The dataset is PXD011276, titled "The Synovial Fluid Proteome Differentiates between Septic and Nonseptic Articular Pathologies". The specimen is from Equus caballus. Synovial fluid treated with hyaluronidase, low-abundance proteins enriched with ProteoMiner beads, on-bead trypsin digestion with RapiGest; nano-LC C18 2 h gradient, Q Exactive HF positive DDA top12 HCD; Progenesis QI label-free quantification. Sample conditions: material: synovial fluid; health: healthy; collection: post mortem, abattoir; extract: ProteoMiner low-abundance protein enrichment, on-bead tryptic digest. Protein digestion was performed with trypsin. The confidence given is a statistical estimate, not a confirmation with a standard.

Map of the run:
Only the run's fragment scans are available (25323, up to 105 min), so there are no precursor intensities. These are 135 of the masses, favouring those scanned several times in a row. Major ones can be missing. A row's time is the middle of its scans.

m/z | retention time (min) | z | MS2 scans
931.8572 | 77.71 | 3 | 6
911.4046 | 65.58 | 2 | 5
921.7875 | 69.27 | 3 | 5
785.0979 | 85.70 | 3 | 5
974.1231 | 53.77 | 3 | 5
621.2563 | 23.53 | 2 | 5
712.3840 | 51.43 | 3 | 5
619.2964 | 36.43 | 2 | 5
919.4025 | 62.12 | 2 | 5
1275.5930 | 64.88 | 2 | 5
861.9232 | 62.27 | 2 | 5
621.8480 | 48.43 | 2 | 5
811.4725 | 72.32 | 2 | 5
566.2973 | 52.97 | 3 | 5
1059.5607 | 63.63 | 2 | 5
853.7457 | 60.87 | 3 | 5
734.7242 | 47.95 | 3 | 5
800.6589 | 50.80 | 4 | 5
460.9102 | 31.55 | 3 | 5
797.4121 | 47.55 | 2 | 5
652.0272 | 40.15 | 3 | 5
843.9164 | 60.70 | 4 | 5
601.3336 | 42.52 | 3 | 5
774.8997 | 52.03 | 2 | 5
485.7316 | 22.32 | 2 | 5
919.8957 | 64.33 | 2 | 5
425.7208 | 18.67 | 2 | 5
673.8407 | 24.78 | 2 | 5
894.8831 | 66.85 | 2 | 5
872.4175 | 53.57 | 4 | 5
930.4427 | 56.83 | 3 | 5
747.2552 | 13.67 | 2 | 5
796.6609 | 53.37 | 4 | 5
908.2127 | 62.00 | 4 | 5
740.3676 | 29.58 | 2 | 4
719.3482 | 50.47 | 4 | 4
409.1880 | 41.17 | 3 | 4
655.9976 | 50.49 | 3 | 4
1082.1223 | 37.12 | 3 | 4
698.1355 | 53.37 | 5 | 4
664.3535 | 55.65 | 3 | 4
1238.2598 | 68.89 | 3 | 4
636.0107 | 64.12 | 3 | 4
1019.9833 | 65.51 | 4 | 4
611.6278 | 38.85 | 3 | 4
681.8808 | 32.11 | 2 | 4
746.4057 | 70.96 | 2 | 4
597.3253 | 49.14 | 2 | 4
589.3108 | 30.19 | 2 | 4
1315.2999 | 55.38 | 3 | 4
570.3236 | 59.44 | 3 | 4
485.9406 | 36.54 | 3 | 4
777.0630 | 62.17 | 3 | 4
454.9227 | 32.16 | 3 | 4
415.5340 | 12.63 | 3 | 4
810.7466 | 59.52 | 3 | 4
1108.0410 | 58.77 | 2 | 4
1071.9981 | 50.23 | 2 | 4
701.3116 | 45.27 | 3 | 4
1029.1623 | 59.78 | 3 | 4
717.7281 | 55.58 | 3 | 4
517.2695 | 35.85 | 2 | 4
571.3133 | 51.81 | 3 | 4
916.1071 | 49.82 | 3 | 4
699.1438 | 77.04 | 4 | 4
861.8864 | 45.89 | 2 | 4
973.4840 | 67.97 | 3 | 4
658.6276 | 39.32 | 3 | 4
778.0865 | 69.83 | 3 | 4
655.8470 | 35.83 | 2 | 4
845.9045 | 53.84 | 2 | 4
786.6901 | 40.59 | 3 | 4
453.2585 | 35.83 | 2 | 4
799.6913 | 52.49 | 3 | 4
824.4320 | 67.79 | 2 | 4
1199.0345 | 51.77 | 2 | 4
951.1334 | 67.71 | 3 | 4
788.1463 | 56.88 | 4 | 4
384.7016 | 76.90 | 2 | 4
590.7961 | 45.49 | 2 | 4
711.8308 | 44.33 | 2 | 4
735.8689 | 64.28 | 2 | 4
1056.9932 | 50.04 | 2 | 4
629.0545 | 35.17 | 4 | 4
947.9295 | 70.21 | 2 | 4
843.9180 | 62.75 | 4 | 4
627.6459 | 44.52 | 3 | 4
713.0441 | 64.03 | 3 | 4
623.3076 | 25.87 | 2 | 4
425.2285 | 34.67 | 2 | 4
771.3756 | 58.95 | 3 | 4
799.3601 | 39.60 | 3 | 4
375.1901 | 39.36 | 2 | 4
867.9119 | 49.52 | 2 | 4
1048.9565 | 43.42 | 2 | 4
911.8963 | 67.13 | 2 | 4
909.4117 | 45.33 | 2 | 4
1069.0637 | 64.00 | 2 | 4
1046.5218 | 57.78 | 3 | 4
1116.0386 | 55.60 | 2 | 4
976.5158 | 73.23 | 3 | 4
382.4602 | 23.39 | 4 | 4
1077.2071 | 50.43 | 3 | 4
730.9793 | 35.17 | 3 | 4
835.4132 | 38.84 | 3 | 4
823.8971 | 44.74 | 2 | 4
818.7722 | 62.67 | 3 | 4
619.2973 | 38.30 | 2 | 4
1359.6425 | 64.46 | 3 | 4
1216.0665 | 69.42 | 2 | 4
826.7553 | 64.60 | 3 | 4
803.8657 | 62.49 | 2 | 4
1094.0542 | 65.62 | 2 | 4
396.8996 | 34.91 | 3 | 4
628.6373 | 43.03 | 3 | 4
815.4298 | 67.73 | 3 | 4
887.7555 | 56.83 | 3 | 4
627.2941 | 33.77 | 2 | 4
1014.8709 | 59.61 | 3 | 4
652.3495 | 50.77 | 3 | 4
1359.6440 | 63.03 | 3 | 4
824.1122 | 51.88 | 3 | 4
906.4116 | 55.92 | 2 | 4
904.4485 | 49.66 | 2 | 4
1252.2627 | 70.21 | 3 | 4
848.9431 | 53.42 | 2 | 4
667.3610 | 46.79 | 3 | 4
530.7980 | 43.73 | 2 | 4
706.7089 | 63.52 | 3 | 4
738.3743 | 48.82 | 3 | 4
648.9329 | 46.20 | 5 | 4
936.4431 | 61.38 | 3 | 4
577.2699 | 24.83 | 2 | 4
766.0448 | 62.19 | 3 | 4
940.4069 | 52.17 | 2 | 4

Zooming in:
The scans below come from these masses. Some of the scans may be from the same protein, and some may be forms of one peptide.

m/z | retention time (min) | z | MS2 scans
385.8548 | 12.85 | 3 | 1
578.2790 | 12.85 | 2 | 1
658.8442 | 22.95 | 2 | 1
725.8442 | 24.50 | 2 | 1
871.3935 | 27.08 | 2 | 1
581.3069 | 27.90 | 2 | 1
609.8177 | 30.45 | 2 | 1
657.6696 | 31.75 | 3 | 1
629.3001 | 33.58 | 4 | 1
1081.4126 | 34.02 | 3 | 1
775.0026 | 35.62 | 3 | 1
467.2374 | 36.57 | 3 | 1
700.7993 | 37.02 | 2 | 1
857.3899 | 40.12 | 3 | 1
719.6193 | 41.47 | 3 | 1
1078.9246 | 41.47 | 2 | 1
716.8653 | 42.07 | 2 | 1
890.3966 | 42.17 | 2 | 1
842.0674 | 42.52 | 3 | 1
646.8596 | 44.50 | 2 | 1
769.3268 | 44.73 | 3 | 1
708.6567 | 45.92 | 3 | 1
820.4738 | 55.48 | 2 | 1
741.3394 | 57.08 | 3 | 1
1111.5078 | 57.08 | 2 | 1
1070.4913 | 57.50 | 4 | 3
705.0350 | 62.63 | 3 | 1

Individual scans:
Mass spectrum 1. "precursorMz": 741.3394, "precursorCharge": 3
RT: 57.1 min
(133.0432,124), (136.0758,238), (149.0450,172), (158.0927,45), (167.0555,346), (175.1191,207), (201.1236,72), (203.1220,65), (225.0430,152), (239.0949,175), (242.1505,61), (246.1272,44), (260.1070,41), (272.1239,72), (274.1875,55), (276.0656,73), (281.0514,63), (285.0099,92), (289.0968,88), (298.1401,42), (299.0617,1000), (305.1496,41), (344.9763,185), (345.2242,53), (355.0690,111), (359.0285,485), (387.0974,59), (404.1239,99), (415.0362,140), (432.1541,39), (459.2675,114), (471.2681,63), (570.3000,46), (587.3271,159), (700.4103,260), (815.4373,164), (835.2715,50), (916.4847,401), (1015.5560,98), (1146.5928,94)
Fragment assignments: 175.1191 -> y1, 274.1875 -> y2, 345.2242 -> y3, 459.2675 -> y4, 587.3271 -> y5, 700.4103 -> y6, 815.4373 -> y7, 916.4847 -> y8, 1015.5560 -> y9, 1146.5928 -> y10, 272.1239 -> b3, 432.1541 -> b4, 835.2715 -> b7, 158.0927 -> y1-NH3, 570.3000 -> y5-NH3, 404.1239 -> int(C(cam)QD), 133.0432 -> C(cam) immonium
Candidates:
* GDVC(cam)QDC(cam)IQMVTDIQNAVR: 99%
Source protein: Prosaposin (PSAP, F6YQM5)

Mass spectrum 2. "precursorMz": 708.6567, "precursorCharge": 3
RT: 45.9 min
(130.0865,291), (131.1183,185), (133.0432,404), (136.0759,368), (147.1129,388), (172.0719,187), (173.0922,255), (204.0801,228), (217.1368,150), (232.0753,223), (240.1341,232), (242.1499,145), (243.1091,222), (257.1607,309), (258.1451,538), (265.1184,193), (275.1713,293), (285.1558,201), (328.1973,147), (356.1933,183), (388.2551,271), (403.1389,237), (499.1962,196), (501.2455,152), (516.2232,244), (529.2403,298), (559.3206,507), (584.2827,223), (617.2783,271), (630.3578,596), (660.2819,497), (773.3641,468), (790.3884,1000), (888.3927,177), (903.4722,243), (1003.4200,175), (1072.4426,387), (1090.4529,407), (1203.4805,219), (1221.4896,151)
Fragment assignments: 147.1129 -> y1, 275.1713 -> y2, 388.2551 -> y3, 559.3206 -> y5, 630.3578 -> y6, 790.3884 -> y7, 903.4722 -> y8, 529.2403 -> b4, 660.2819 -> b5, 773.3641 -> b6, 888.3927 -> b7, 1003.4200 -> b8, 1090.4529 -> b9, 1221.4896 -> b10, 130.0865 -> y1-NH3, 257.1607 -> y2-H2O, 258.1451 -> y2-NH3, 1072.4426 -> b9-H2O, 1203.4805 -> b10-H2O, 501.2455 -> a4, 172.0719 -> int(GN), 204.0801 -> int(C(cam)A-CO), 232.0753 -> int(C(cam)A), 242.1499 -> int(LQ), 243.1091 -> int(AGN), 285.1558 -> int(GNL), 356.1933 -> int(NLQ), 403.1389 -> int(C(cam)AGN), 133.0432 -> C(cam) immonium, 136.0759 -> Y immonium
Candidates:
* LYDHMIDDSMIC(cam)AGNLQK: 99%
Source protein: Factor VII-activating protease (HABP2, A0A5F5PJC3)

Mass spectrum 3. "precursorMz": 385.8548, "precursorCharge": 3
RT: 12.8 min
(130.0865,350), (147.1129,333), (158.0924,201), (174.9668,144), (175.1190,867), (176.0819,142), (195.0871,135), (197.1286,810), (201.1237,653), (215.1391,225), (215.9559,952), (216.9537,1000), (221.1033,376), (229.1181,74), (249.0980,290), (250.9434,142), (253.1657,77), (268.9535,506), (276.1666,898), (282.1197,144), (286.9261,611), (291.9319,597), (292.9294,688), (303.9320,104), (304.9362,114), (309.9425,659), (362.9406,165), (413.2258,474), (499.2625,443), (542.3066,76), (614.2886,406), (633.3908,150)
Fragment assignments: 175.1190 -> y1, 276.1666 -> y2, 413.2258 -> y3, 229.1181 -> b2, 499.2625 -> b4, 614.2886 -> b5, 158.0924 -> y1-NH3, 201.1237 -> a2
Candidates:
* DLRNDEHTR: 99%
Source protein: Ras homolog family member A (RHOA, A0A3Q2HPM2)

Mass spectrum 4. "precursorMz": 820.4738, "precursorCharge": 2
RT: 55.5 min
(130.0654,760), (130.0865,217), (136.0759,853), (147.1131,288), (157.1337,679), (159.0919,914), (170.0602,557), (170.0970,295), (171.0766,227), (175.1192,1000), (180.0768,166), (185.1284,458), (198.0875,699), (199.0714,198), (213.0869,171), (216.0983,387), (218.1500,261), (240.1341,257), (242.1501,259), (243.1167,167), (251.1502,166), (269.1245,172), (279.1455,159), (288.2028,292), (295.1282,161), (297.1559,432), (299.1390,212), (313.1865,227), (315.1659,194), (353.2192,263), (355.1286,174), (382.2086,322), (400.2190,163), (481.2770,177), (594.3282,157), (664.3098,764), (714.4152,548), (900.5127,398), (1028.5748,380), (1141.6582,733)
Fragment assignments: 175.1192 -> y1, 288.2028 -> y2, 714.4152 -> y6, 900.5127 -> y8, 1028.5748 -> y9, 1141.6582 -> y10, 185.1284 -> b2, 313.1865 -> b3, 400.2190 -> b4, 382.2086 -> b4-H2O, 481.2770 -> b5-H2O, 157.1337 -> a2, 297.1559 -> int(QSV-H2O), 315.1659 -> int(QSV)
Candidates:
* ALQSVLQSVPLSELR: 99%
Source protein: 26S proteasome non-ATPase regulatory subunit 5 (PSMD5, F7BBH3)

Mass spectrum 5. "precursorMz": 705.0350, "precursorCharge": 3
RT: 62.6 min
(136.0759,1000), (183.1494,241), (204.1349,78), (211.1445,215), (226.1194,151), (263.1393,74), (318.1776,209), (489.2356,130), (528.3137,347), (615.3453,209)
Fragment assignments: 204.1349 -> y2, 318.1776 -> y3, 528.3137 -> y5, 615.3453 -> y6, 226.1194 -> b2-H2O, 183.1494 -> int(PI-CO), 211.1445 -> int(PI), 489.2356 -> int(PIYD), 136.0759 -> Y immonium
Candidates:
* DKPIYDELFYTLSPINGK: 60%
Source protein: EH domain containing 4 (EHD4, F6SZJ2), if the peptide is right

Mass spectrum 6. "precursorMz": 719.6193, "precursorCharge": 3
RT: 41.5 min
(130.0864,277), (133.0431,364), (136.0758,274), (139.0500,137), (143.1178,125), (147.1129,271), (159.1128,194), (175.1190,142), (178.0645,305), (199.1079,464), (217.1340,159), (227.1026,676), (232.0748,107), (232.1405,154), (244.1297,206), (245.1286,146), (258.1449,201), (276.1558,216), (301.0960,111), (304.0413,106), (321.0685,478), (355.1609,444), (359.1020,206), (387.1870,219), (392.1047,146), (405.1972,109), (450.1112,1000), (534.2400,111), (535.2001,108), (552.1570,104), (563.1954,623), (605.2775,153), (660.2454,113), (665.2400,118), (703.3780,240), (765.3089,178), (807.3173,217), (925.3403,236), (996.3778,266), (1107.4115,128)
Fragment assignments: 147.1129 -> y1, 276.1558 -> y2, 405.1972 -> y3, 534.2400 -> y4, 605.2775 -> y5, 765.3089 -> y6, 925.3403 -> y7, 996.3778 -> y8, 321.0685 -> b2, 450.1112 -> b3, 563.1954 -> b4, 660.2454 -> b5, 807.3173 -> b6, 130.0864 -> y1-NH3, 258.1449 -> y2-H2O, 387.1870 -> y3-H2O, 1107.4115 -> y9-NH3, 133.0431 -> a1, 535.2001 -> a4, 199.1079 -> int(PE-CO), 217.1340 -> int(PF-CO), 227.1026 -> int(PE), 232.0748 -> int(AC(cam)), 245.1286 -> int(PF), 355.1609 -> int(PEQ), 392.1047 -> int(AC(cam)C(cam))
Candidates:
* C(cam)C(cam)ELPFPEQAC(cam)C(cam)AEEEK: 99%
Source protein: Extracellular matrix protein 1 (ECM1, F6QYS3)

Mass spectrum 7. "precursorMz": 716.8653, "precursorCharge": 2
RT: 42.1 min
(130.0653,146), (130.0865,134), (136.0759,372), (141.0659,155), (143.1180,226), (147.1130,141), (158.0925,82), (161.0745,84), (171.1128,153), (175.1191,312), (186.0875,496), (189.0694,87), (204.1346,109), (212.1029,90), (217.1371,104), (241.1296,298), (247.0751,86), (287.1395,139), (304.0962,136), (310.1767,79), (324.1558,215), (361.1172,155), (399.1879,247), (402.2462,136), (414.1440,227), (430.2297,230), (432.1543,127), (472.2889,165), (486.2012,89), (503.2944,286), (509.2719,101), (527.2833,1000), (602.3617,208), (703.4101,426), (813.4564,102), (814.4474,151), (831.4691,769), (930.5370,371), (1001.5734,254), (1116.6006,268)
Fragment assignments: 175.1191 -> y1, 402.2462 -> y4, 503.2944 -> y5, 602.3617 -> y6, 703.4101 -> y7, 831.4691 -> y8, 930.5370 -> y9, 1001.5734 -> y10, 1116.6006 -> y11, 186.0875 -> b3, 432.1543 -> b5, 813.4564 -> y8-H2O, 814.4474 -> y8-NH3, 414.1440 -> b5-H2O, 158.0925 -> a3, 143.1180 -> int(AV-CO), 161.0745 -> int(GM-CO), 171.1128 -> int(AV), 189.0694 -> int(GM), 247.0751 -> int(MD), 304.0962 -> int(GMD), 361.1172 -> int(GGMD), 430.2297 -> int(QTVT)
Candidates:
* AGGMDAVQTVTGGLR: 99%
Source protein: EH domain containing 4 (EHD4, F6SZJ2)

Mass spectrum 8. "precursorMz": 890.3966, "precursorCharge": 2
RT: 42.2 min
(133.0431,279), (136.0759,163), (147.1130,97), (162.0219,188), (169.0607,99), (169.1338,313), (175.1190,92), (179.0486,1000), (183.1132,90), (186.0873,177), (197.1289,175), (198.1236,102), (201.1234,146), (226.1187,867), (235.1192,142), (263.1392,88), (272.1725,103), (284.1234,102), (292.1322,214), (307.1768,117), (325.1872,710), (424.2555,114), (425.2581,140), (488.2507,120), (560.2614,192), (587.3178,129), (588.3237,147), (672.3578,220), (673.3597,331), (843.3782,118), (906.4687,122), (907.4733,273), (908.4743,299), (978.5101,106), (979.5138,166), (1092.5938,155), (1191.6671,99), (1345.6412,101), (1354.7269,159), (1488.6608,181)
Fragment assignments: 179.0486 -> y1, 292.1322 -> y2, 186.0873 -> b2, 560.2614 -> b5, 843.3782 -> b8, 1488.6608 -> b14, 169.0607 -> b2-NH3, 284.1234 -> int(PGE), 133.0431 -> C(cam) immonium
Candidates:
* GQMSRPGEVC(cam)SALDLC(cam): 90%
Source protein: Prosaposin (PSAP, F6YQM5)

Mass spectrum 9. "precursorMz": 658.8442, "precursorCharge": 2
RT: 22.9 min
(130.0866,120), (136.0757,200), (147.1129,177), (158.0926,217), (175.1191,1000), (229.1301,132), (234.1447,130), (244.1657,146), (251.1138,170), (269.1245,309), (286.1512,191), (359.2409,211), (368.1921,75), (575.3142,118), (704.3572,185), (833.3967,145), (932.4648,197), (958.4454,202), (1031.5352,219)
Fragment assignments: 175.1191 -> y1, 359.2409 -> y3, 575.3142 -> y5, 704.3572 -> y6, 833.3967 -> y7, 932.4648 -> y8, 1031.5352 -> y9, 286.1512 -> b2, 958.4454 -> b8, 158.0926 -> y1-NH3, 229.1301 -> y2-NH3, 269.1245 -> b2-NH3, 368.1921 -> b3-NH3
Candidates:
* ERVVEESELAR: 99%
Source protein: Complement component C9 (C9, P48770)

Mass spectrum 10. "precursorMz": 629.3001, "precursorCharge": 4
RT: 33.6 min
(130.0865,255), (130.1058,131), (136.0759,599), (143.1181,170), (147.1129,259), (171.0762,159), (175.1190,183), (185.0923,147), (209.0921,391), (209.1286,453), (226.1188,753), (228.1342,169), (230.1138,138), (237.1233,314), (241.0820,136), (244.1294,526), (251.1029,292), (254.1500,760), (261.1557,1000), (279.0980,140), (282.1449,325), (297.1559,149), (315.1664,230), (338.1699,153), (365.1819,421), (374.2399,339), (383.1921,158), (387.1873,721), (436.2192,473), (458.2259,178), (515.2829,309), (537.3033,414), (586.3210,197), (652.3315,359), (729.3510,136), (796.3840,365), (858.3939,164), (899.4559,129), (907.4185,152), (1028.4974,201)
Fragment assignments: nothing assigned
Candidates: no confident match

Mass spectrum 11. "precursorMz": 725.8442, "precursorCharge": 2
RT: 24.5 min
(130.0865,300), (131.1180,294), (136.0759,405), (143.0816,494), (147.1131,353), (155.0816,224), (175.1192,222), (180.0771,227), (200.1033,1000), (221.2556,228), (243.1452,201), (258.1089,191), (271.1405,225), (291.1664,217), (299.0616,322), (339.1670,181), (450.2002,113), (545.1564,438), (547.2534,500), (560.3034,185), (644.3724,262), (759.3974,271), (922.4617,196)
Fragment assignments: 147.1131 -> y1, 560.3034 -> y5, 759.3974 -> y7, 922.4617 -> y8, 143.0816 -> b2, 200.1033 -> b3, 271.1405 -> b4, 130.0865 -> y1-NH3, 243.1452 -> a4, 258.1089 -> int(GAE), 136.0759 -> Y immonium
Candidates:
* AAGAEEYAQQDAVK: 99%
Source protein: 2',3'-cyclic-nucleotide 3'-phosphodiesterase (CNP, A0A5F5PLR4)

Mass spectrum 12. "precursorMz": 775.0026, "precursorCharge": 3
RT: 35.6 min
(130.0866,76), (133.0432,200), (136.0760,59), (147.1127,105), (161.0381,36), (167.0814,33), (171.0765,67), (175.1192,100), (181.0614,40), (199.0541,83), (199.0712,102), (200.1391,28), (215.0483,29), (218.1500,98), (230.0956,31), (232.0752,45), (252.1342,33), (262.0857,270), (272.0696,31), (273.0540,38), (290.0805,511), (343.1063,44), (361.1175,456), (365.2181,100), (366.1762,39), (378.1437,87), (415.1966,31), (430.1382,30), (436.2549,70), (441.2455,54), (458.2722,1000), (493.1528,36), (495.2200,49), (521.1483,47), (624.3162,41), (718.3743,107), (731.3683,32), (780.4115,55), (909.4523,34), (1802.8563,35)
Fragment assignments: 147.1127 -> y1, 218.1500 -> y2, 365.2181 -> y3, 436.2549 -> y4, 624.3162 -> y6, 780.4115 -> y8, 909.4523 -> y9, 1802.8563 -> y18, 290.0805 -> b2, 361.1175 -> b3, 521.1483 -> b4, 130.0866 -> y1-NH3, 200.1391 -> y2-H2O, 272.0696 -> b2-H2O, 343.1063 -> b3-H2O, 133.0432 -> a1, 262.0857 -> a2, 493.1528 -> a4, 232.0752 -> int(AC(cam)), 252.1342 -> int(PPG), 415.1966 -> int(PPGY), 136.0760 -> Y immonium
Candidates:
* C(cam)EAC(cam)PPGYSGPTHEGVGMAFAK: 90%
Source protein: Cartilage oligomeric matrix protein (COMP, F6U3D3)

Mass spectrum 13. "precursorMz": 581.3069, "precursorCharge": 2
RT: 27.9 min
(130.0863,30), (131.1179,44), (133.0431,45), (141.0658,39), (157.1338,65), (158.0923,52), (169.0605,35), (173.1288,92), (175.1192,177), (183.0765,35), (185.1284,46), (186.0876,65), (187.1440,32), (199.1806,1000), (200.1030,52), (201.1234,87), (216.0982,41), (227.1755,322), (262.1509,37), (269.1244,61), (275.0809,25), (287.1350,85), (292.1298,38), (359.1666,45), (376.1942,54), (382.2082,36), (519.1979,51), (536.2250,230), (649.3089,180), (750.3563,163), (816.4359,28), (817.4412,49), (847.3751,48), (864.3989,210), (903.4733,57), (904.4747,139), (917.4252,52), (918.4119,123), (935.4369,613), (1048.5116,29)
Fragment assignments: 175.1192 -> y1, 262.1509 -> y2, 376.1942 -> y3, 536.2250 -> y4, 649.3089 -> y5, 750.3563 -> y6, 864.3989 -> y7, 935.4369 -> y8, 1048.5116 -> y9, 227.1755 -> b2, 158.0923 -> y1-NH3, 359.1666 -> y3-NH3, 519.1979 -> y4-NH3, 847.3751 -> y7-NH3, 917.4252 -> y8-H2O, 918.4119 -> y8-NH3, 199.1806 -> a2, 157.1338 -> int(IA-CO), 185.1284 -> int(IA), 186.0876 -> int(AN), 216.0982 -> int(NT), 269.1244 -> int(ANT-H2O), 275.0809 -> int(C(cam)N), 287.1350 -> int(ANT), 133.0431 -> C(cam) immonium
Candidates:
* LIANTLC(cam)NSR: 99%
Source protein: Factor VII-activating protease (HABP2, A0A5F5PJC3)

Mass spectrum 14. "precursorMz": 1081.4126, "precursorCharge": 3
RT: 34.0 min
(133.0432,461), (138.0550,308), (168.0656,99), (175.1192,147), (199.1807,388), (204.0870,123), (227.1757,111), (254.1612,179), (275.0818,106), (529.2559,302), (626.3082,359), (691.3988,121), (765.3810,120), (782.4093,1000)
Fragment assignments: 175.1192 -> y1, 529.2559 -> y4, 782.4093 -> y6, 227.1757 -> b2, 765.3810 -> y6-NH3, 199.1807 -> a2, 254.1612 -> int(PR), 275.0818 -> int(C(cam)N), 133.0432 -> C(cam) immonium
Candidates:
* LLC(cam)NGDNDC(cam)GDFSDEDDC(cam)ENDPRPPC(cam)R: 60%
Source protein: Complement component C9 (C9, P48770), if the peptide is right

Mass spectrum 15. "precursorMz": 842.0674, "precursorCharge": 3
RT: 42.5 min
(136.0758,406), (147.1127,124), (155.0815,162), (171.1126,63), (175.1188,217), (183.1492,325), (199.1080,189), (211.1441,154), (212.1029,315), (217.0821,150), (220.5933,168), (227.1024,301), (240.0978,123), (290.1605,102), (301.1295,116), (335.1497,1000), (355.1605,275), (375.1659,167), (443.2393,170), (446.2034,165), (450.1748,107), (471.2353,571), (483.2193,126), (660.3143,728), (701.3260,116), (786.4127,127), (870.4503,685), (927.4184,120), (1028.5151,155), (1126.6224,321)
Fragment assignments: 175.1188 -> y1, 335.1497 -> y2, 450.1748 -> y3, 660.3143 -> y5, 870.4503 -> y7, 1028.5151 -> y9, 155.0815 -> b2, 701.3260 -> b7, 927.4184 -> b9, 171.1126 -> int(PT-CO), 183.1492 -> int(PL-CO), 199.1080 -> int(PT), 211.1441 -> int(PL), 212.1029 -> int(PN), 227.1024 -> int(PE), 355.1605 -> int(PEQ), 375.1659 -> int(PNY), 446.2034 -> int(PNYA), 483.2193 -> int(PEQQ), 136.0758 -> Y immonium
Candidates:
* GPTPNYAPEPEQQSGTPLPIDC(cam)R: 90%
Source protein: Complement component C9 (C9, P48770)

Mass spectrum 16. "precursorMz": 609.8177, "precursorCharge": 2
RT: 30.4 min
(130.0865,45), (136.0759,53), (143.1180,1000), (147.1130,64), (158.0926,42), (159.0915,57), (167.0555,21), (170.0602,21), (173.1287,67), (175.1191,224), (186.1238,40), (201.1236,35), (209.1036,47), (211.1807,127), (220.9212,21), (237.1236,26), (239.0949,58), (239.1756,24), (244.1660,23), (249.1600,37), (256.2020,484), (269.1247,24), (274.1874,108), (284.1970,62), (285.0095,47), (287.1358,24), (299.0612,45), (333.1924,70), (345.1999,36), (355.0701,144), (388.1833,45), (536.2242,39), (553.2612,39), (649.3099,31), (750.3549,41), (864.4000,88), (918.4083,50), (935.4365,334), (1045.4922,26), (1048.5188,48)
Relative to scan 13, this peptide measures about 57.02 Da heavier. The peaks in common include scan 13's y1, y4, y5, y6, y7, y8 and y9. Moved by the same mass: that scan's b2 to 284.1970.
Fragment assignments: 175.1191 -> y1, 536.2242 -> y4, 649.3099 -> y5, 750.3549 -> y6, 864.4000 -> y7, 935.4365 -> y8, 1048.5188 -> y9, 284.1970 -> b2, 158.0926 -> y1-NH3, 918.4083 -> y8-NH3, 143.1180 -> a1, 256.2020 -> a2, 269.1247 -> int(ANT-H2O), 287.1358 -> int(ANT)
Candidates:
* (cam)-LIANTLC(cam)NSR: 85%
Source protein: Factor VII-activating protease (HABP2, A0A5F5PJC3)

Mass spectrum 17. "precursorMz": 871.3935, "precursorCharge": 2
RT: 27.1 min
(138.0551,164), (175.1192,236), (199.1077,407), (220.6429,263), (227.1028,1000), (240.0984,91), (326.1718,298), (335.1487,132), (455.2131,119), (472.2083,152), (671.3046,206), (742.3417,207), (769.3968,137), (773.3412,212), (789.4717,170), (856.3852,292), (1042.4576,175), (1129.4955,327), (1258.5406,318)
Fragment assignments: 175.1192 -> y1, 335.1487 -> y2, 472.2083 -> y3, 671.3046 -> y5, 742.3417 -> y6, 856.3852 -> y7, 1042.4576 -> y8, 1129.4955 -> y9, 1258.5406 -> y10, 199.1077 -> int(TP), 227.1028 -> int(PE), 326.1718 -> int(PEV), 455.2131 -> int(PEVE)
Candidates:
* GTPEVESWNAAQHC(cam)R: 99%
Source protein: Extracellular matrix protein 1 (ECM1, F6QYS3)

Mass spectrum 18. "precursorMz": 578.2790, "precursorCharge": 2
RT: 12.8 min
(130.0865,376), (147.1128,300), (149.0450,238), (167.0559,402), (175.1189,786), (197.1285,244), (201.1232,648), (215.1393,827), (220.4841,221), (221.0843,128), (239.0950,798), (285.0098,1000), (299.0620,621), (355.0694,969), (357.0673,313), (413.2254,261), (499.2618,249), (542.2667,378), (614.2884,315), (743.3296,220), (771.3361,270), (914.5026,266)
The same neutral mass as scan 3, at another charge and at about the same time. Shared peaks include scan 3's b4, b5, y1 and y3.
Fragment assignments: 175.1189 -> y1, 413.2254 -> y3, 542.2667 -> y4, 771.3361 -> y6, 499.2618 -> b4, 614.2884 -> b5, 743.3296 -> b6, 201.1232 -> a2
Candidates:
* DLRNDEHTR: 99%
Source protein: Ras homolog family member A (RHOA, A0A3Q2HPM2)

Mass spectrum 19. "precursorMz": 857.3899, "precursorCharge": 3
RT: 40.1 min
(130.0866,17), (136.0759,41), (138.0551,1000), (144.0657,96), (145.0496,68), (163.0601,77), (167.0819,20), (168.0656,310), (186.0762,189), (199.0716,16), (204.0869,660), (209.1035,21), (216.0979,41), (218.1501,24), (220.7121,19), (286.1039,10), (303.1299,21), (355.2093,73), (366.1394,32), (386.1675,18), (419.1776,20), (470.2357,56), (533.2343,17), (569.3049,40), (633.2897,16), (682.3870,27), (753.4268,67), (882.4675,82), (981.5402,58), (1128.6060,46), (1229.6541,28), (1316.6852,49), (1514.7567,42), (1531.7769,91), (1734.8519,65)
Fragment assignments: 218.1501 -> y2, 355.2093 -> y3, 470.2357 -> y4, 569.3049 -> y5, 682.3870 -> y6, 753.4268 -> y7, 882.4675 -> y8, 981.5402 -> y9, 1128.6060 -> y10, 1229.6541 -> y11, 1316.6852 -> y12, 216.0979 -> b2, 303.1299 -> b3, 130.0866 -> y1-NH3, 199.0716 -> b2-NH3, 286.1039 -> b3-NH3, 386.1675 -> b4-H2O, 533.2343 -> b5-H2O, 633.2897 -> b6-NH3, 138.0551 -> oxonium HexNAc fragment, 144.0657 -> oxonium HexNAc fragment, 168.0656 -> oxonium HexNAc-2H2O, 186.0762 -> oxonium HexNAc-H2O, 204.0869 -> oxonium HexNAc, 366.1394 -> oxonium HexHexNAc, 1531.7769 -> Y0, 1734.8519 -> Y1, 209.1035 -> int(HA)
Candidates:
* TNSTFVEALVDHAK plus an N-glycan near 1038 Da; its composition is open: 90%
Source protein: Prosaposin (PSAP, F6YQM5)

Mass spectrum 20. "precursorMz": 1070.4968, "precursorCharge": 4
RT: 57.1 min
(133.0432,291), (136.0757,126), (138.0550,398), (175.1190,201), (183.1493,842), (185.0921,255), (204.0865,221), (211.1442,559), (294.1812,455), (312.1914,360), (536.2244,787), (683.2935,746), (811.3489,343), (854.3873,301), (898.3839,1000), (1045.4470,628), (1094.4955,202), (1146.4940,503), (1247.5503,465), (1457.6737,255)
Fragment assignments: 175.1190 -> y1, 536.2244 -> y5, 683.2935 -> y6, 811.3489 -> y7, 898.3839 -> y8, 1045.4470 -> y9, 1146.4940 -> y10, 1247.5503 -> y11, 1457.6737 -> y13, 1094.4955 -> b8, 211.1442 -> b2-NH3, 294.1812 -> int(PLT-H2O), 312.1914 -> int(PLT), 133.0432 -> C(cam) immonium, 136.0757 -> Y immonium
Candidates:
* VKWEYC(cam)DISAC(cam)SALDVAGPKEDPTEPLTTFSQFGSC(cam)GR: 90%
Source protein: Factor VII-activating protease (HABP2, A0A5F5PJC3)

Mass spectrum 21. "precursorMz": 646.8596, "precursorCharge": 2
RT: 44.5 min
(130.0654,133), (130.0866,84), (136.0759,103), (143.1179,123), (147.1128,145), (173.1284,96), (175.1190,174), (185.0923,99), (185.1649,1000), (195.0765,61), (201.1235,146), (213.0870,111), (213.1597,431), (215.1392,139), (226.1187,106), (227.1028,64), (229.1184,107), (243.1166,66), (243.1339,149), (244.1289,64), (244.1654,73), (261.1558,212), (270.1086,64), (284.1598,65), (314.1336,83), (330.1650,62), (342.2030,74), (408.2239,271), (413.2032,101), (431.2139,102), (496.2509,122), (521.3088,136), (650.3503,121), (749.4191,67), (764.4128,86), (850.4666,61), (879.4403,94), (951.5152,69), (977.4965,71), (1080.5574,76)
Fragment assignments: 147.1128 -> y1, 261.1558 -> y2, 408.2239 -> y3, 521.3088 -> y4, 650.3503 -> y5, 749.4191 -> y6, 850.4666 -> y7, 951.5152 -> y8, 1080.5574 -> y9, 213.1597 -> b2, 342.2030 -> b3, 130.0866 -> y1-NH3, 244.1289 -> y2-NH3, 185.1649 -> a2, 173.1284 -> int(TV-CO), 201.1235 -> int(TV), 215.1392 -> int(LE-CO), 229.1184 -> int(VE), 243.1339 -> int(LE), 330.1650 -> int(TVE), 431.2139 -> int(ETTV)
Candidates:
* VLETTVEIFNK: 99%
Source protein: Vacuolar protein sorting-associated protein 35 (VPS35, F6RC09)

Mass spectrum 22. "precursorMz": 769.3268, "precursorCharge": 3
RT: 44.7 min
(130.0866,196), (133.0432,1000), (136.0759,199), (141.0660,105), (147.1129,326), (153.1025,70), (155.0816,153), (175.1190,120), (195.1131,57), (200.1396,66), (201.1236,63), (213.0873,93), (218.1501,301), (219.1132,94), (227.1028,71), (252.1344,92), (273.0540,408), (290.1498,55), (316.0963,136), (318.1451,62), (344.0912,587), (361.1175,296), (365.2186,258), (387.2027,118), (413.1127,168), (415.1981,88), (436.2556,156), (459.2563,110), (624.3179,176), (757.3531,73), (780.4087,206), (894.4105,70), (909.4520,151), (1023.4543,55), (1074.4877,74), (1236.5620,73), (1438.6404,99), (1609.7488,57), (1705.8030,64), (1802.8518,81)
Relative to scan 12, the neutral mass is about 17.03 Da lighter. Shared peaks include that scan's y1, y2, y3, y4, y6, y8, y9 and y18. Shifted by that mass: that scan's b2 to 273.0540, b3 to 344.0912.
Fragment assignments: 147.1129 -> y1, 218.1501 -> y2, 365.2186 -> y3, 436.2556 -> y4, 624.3179 -> y6, 780.4087 -> y8, 909.4520 -> y9, 1705.8030 -> y17, 1802.8518 -> y18, 273.0540 -> b2, 344.0912 -> b3, 130.0866 -> y1-NH3, 200.1396 -> y2-H2O, 201.1236 -> y2-NH3, 316.0963 -> a3, 155.0816 -> int(PG), 195.1131 -> int(PP), 219.1132 -> int(AF), 252.1344 -> int(PPG), 290.1498 -> int(AFA), 318.1451 -> int(PGY), 361.1175 -> int(EAC(cam)), 415.1981 -> int(PPGY), 133.0432 -> C(cam) immonium, 136.0759 -> Y immonium
Candidates:
* C(pyrocam)EAC(cam)PPGYSGPTHEGVGMAFAK: 75%
Source protein: Cartilage oligomeric matrix protein (COMP, F6U3D3), if the peptide is right

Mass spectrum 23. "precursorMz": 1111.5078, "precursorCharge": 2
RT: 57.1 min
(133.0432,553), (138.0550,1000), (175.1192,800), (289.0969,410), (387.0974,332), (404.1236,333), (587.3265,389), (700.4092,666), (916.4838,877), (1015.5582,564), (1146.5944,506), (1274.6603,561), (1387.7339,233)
The same neutral mass as scan 1, at another charge and at about the same time. The peaks in common include scan 1's y1, y5, y6, y8, y9 and y10.
Fragment assignments: 175.1192 -> y1, 587.3265 -> y5, 700.4092 -> y6, 916.4838 -> y8, 1015.5582 -> y9, 1146.5944 -> y10, 1274.6603 -> y11, 1387.7339 -> y12, 289.0969 -> int(C(cam)Q), 404.1236 -> int(C(cam)QD), 133.0432 -> C(cam) immonium
Candidates:
* GDVC(cam)QDC(cam)IQMVTDIQNAVR: 90%
Source protein: Prosaposin (PSAP, F6YQM5)

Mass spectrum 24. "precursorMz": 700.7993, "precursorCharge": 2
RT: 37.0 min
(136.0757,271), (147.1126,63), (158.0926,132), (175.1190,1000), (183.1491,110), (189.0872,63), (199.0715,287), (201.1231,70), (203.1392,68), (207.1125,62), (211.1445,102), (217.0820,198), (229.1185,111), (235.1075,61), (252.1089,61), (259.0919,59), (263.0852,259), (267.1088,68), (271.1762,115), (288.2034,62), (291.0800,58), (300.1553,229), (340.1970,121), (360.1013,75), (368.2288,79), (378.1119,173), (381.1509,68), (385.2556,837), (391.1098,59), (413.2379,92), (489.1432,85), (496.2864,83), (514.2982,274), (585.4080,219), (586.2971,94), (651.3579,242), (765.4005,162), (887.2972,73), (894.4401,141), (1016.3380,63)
Fragment assignments: 175.1190 -> y1, 288.2034 -> y2, 385.2556 -> y3, 514.2982 -> y4, 651.3579 -> y5, 765.4005 -> y6, 894.4401 -> y7, 291.0800 -> b2, 378.1119 -> b3, 887.2972 -> b7, 1016.3380 -> b8, 158.0926 -> y1-NH3, 271.1762 -> y2-NH3, 368.2288 -> y3-NH3, 496.2864 -> y4-H2O, 360.1013 -> b3-H2O, 489.1432 -> b4-H2O, 263.0852 -> a2, 183.1491 -> int(PL-CO), 189.0872 -> int(SE-CO), 199.0715 -> int(SE-H2O), 207.1125 -> int(FS-CO), 211.1445 -> int(PL), 217.0820 -> int(SE), 235.1075 -> int(FS), 252.1089 -> int(NH), 259.0919 -> int(EE), 267.1088 -> int(HE), 381.1509 -> int(ENH)
Candidates:
* C(pyrocam)FSEENHEPLR: 75%
Source protein: Vacuolar protein sorting-associated protein 35 (VPS35, F6RC09), if the peptide is right

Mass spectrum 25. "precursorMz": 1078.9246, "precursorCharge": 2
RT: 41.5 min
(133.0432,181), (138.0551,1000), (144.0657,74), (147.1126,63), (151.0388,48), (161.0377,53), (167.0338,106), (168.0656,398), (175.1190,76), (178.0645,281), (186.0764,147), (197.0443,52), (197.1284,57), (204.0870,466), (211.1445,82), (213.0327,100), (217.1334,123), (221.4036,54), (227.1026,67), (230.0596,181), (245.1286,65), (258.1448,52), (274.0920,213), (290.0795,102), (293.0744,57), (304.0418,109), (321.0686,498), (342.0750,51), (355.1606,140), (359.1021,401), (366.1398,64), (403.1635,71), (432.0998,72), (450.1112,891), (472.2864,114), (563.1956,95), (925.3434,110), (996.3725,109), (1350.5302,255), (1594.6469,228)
The same neutral mass as scan 6, at another charge and at about the same time. Recurring here: that scan's b2, b3, b4, y1, y7 and y8.
Fragment assignments: 147.1126 -> y1, 925.3434 -> y7, 996.3725 -> y8, 1350.5302 -> y11, 1594.6469 -> y13, 321.0686 -> b2, 450.1112 -> b3, 563.1956 -> b4, 258.1448 -> y2-H2O, 432.0998 -> b3-H2O, 133.0432 -> a1, 293.0744 -> a2, 355.1606 -> int(PEQ), 403.1635 -> int(C(cam)EL)
Candidates:
* C(cam)C(cam)ELPFPEQAC(cam)C(cam)AEEEK: 90%
Source protein: Extracellular matrix protein 1 (ECM1, F6QYS3)

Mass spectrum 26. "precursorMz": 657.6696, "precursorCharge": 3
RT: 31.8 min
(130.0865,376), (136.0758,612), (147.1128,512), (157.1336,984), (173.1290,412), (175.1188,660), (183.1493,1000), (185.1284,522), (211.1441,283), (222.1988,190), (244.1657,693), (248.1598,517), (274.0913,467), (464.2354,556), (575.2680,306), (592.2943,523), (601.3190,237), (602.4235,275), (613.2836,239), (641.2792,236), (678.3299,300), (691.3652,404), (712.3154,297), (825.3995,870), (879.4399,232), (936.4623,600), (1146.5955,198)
Fragment assignments: 147.1128 -> y1, 248.1598 -> y2, 464.2354 -> y4, 592.2943 -> y5, 691.3652 -> y6, 879.4399 -> y8, 936.4623 -> y9, 1146.5955 -> y11, 185.1284 -> b2, 678.3299 -> b7, 825.3995 -> b8, 130.0865 -> y1-NH3, 575.2680 -> y5-NH3, 157.1336 -> a2, 183.1493 -> int(PL-CO), 211.1441 -> int(PL)
Candidates:
* LAGQNHGFPLGSTVQSETK: 99%
Source protein: Guanylate binding protein family member 6 (GBP6, A0A3Q2LTG3)

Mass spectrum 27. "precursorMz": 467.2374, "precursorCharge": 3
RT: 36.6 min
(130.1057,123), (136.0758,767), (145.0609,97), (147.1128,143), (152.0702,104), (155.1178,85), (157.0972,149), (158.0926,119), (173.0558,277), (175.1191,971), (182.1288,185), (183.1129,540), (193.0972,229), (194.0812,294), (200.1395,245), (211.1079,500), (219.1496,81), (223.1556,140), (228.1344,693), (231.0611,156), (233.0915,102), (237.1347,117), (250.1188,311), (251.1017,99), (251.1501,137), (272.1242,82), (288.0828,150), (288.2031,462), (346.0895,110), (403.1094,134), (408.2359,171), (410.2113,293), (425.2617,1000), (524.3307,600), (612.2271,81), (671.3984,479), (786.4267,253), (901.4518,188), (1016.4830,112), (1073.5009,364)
Fragment assignments: 175.1191 -> y1, 288.2031 -> y2, 425.2617 -> y3, 524.3307 -> y4, 671.3984 -> y5, 786.4267 -> y6, 901.4518 -> y7, 1016.4830 -> y8, 1073.5009 -> y9, 228.1344 -> b2, 158.0926 -> y1-NH3, 408.2359 -> y3-NH3, 211.1079 -> b2-NH3, 200.1395 -> a2, 145.0609 -> int(GD-CO), 157.0972 -> int(VG), 173.0558 -> int(GD), 223.1556 -> int(HI-CO), 231.0611 -> int(DD), 237.1347 -> int(VH), 251.1501 -> int(HI), 272.1242 -> int(VGD), 288.0828 -> int(GDD), 346.0895 -> int(DDD), 403.1094 -> int(GDDD)
Candidates:
* VQVGDDDFVHIR: 99%
Source protein: Cystatin domain-containing protein (A0A9L0TL07)

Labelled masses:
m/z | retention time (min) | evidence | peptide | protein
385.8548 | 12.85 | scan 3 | DLRNDEHTR | RHOA
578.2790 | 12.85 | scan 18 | DLRNDEHTR | RHOA
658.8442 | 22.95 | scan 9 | ERVVEESELAR | C9
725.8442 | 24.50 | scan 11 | AAGAEEYAQQDAVK | CNP
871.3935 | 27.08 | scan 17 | GTPEVESWNAAQHC(cam)R | ECM1
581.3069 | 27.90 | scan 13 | LIANTLC(cam)NSR | HABP2
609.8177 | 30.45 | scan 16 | (cam)-LIANTLC(cam)NSR | HABP2
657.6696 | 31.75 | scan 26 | LAGQNHGFPLGSTVQSETK | GBP6
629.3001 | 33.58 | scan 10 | unknown | -
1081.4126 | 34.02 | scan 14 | LLC(cam)NGDNDC(cam)GDFSDEDDC(cam)ENDPRPPC(cam)R (uncertain) | C9, if the peptide is right
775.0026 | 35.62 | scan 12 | C(cam)EAC(cam)PPGYSGPTHEGVGMAFAK | COMP
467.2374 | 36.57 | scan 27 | VQVGDDDFVHIR | Cystatin domain-containing protein (A0A9L0TL07)
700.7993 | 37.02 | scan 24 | C(pyrocam)FSEENHEPLR (uncertain) | VPS35, if the peptide is right
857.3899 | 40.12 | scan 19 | TNSTFVEALVDHAK plus an N-glycan near 1038 Da; its composition is open | PSAP
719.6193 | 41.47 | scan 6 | C(cam)C(cam)ELPFPEQAC(cam)C(cam)AEEEK | ECM1
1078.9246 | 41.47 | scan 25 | C(cam)C(cam)ELPFPEQAC(cam)C(cam)AEEEK | ECM1
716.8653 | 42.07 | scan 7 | AGGMDAVQTVTGGLR | EHD4
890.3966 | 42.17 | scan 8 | GQMSRPGEVC(cam)SALDLC(cam) | PSAP
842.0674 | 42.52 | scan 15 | GPTPNYAPEPEQQSGTPLPIDC(cam)R | C9
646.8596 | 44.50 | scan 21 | VLETTVEIFNK | VPS35
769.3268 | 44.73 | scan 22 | C(pyrocam)EAC(cam)PPGYSGPTHEGVGMAFAK (uncertain) | COMP, if the peptide is right
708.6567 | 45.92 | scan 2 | LYDHMIDDSMIC(cam)AGNLQK | HABP2
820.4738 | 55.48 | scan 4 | ALQSVLQSVPLSELR | PSMD5
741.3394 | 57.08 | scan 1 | GDVC(cam)QDC(cam)IQMVTDIQNAVR | PSAP
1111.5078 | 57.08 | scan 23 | GDVC(cam)QDC(cam)IQMVTDIQNAVR | PSAP
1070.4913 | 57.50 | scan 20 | VKWEYC(cam)DISAC(cam)SALDVAGPKEDPTEPLTTFSQFGSC(cam)GR | HABP2
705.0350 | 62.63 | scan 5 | DKPIYDELFYTLSPINGK (uncertain) | EHD4, if the peptide is right

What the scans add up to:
- Scans 1, 8, 19 and 23: 3 peptides of Prosaposin (PSAP, F6YQM5). These scans cover residues 123-138 and 195-227 of its 551 residues.
- Scans 2, 13, 16 and 20: 3 peptides of Factor VII-activating protease (HABP2, A0A5F5PJC3). These scans cover residues 225-262, 430-439 and 441-458 of its 519 residues.
- Scans 6, 17 and 25: 2 peptides of Extracellular matrix protein 1 (ECM1, F6QYS3). These scans cover residues 160-174 and 471-487 of its 562 residues.
- Scans 9 and 15: 2 peptides of Complement component C9 (C9, P48770). These scans cover residues 22-44 and 144-154 of its 547 residues. Scan 14 may belong here too.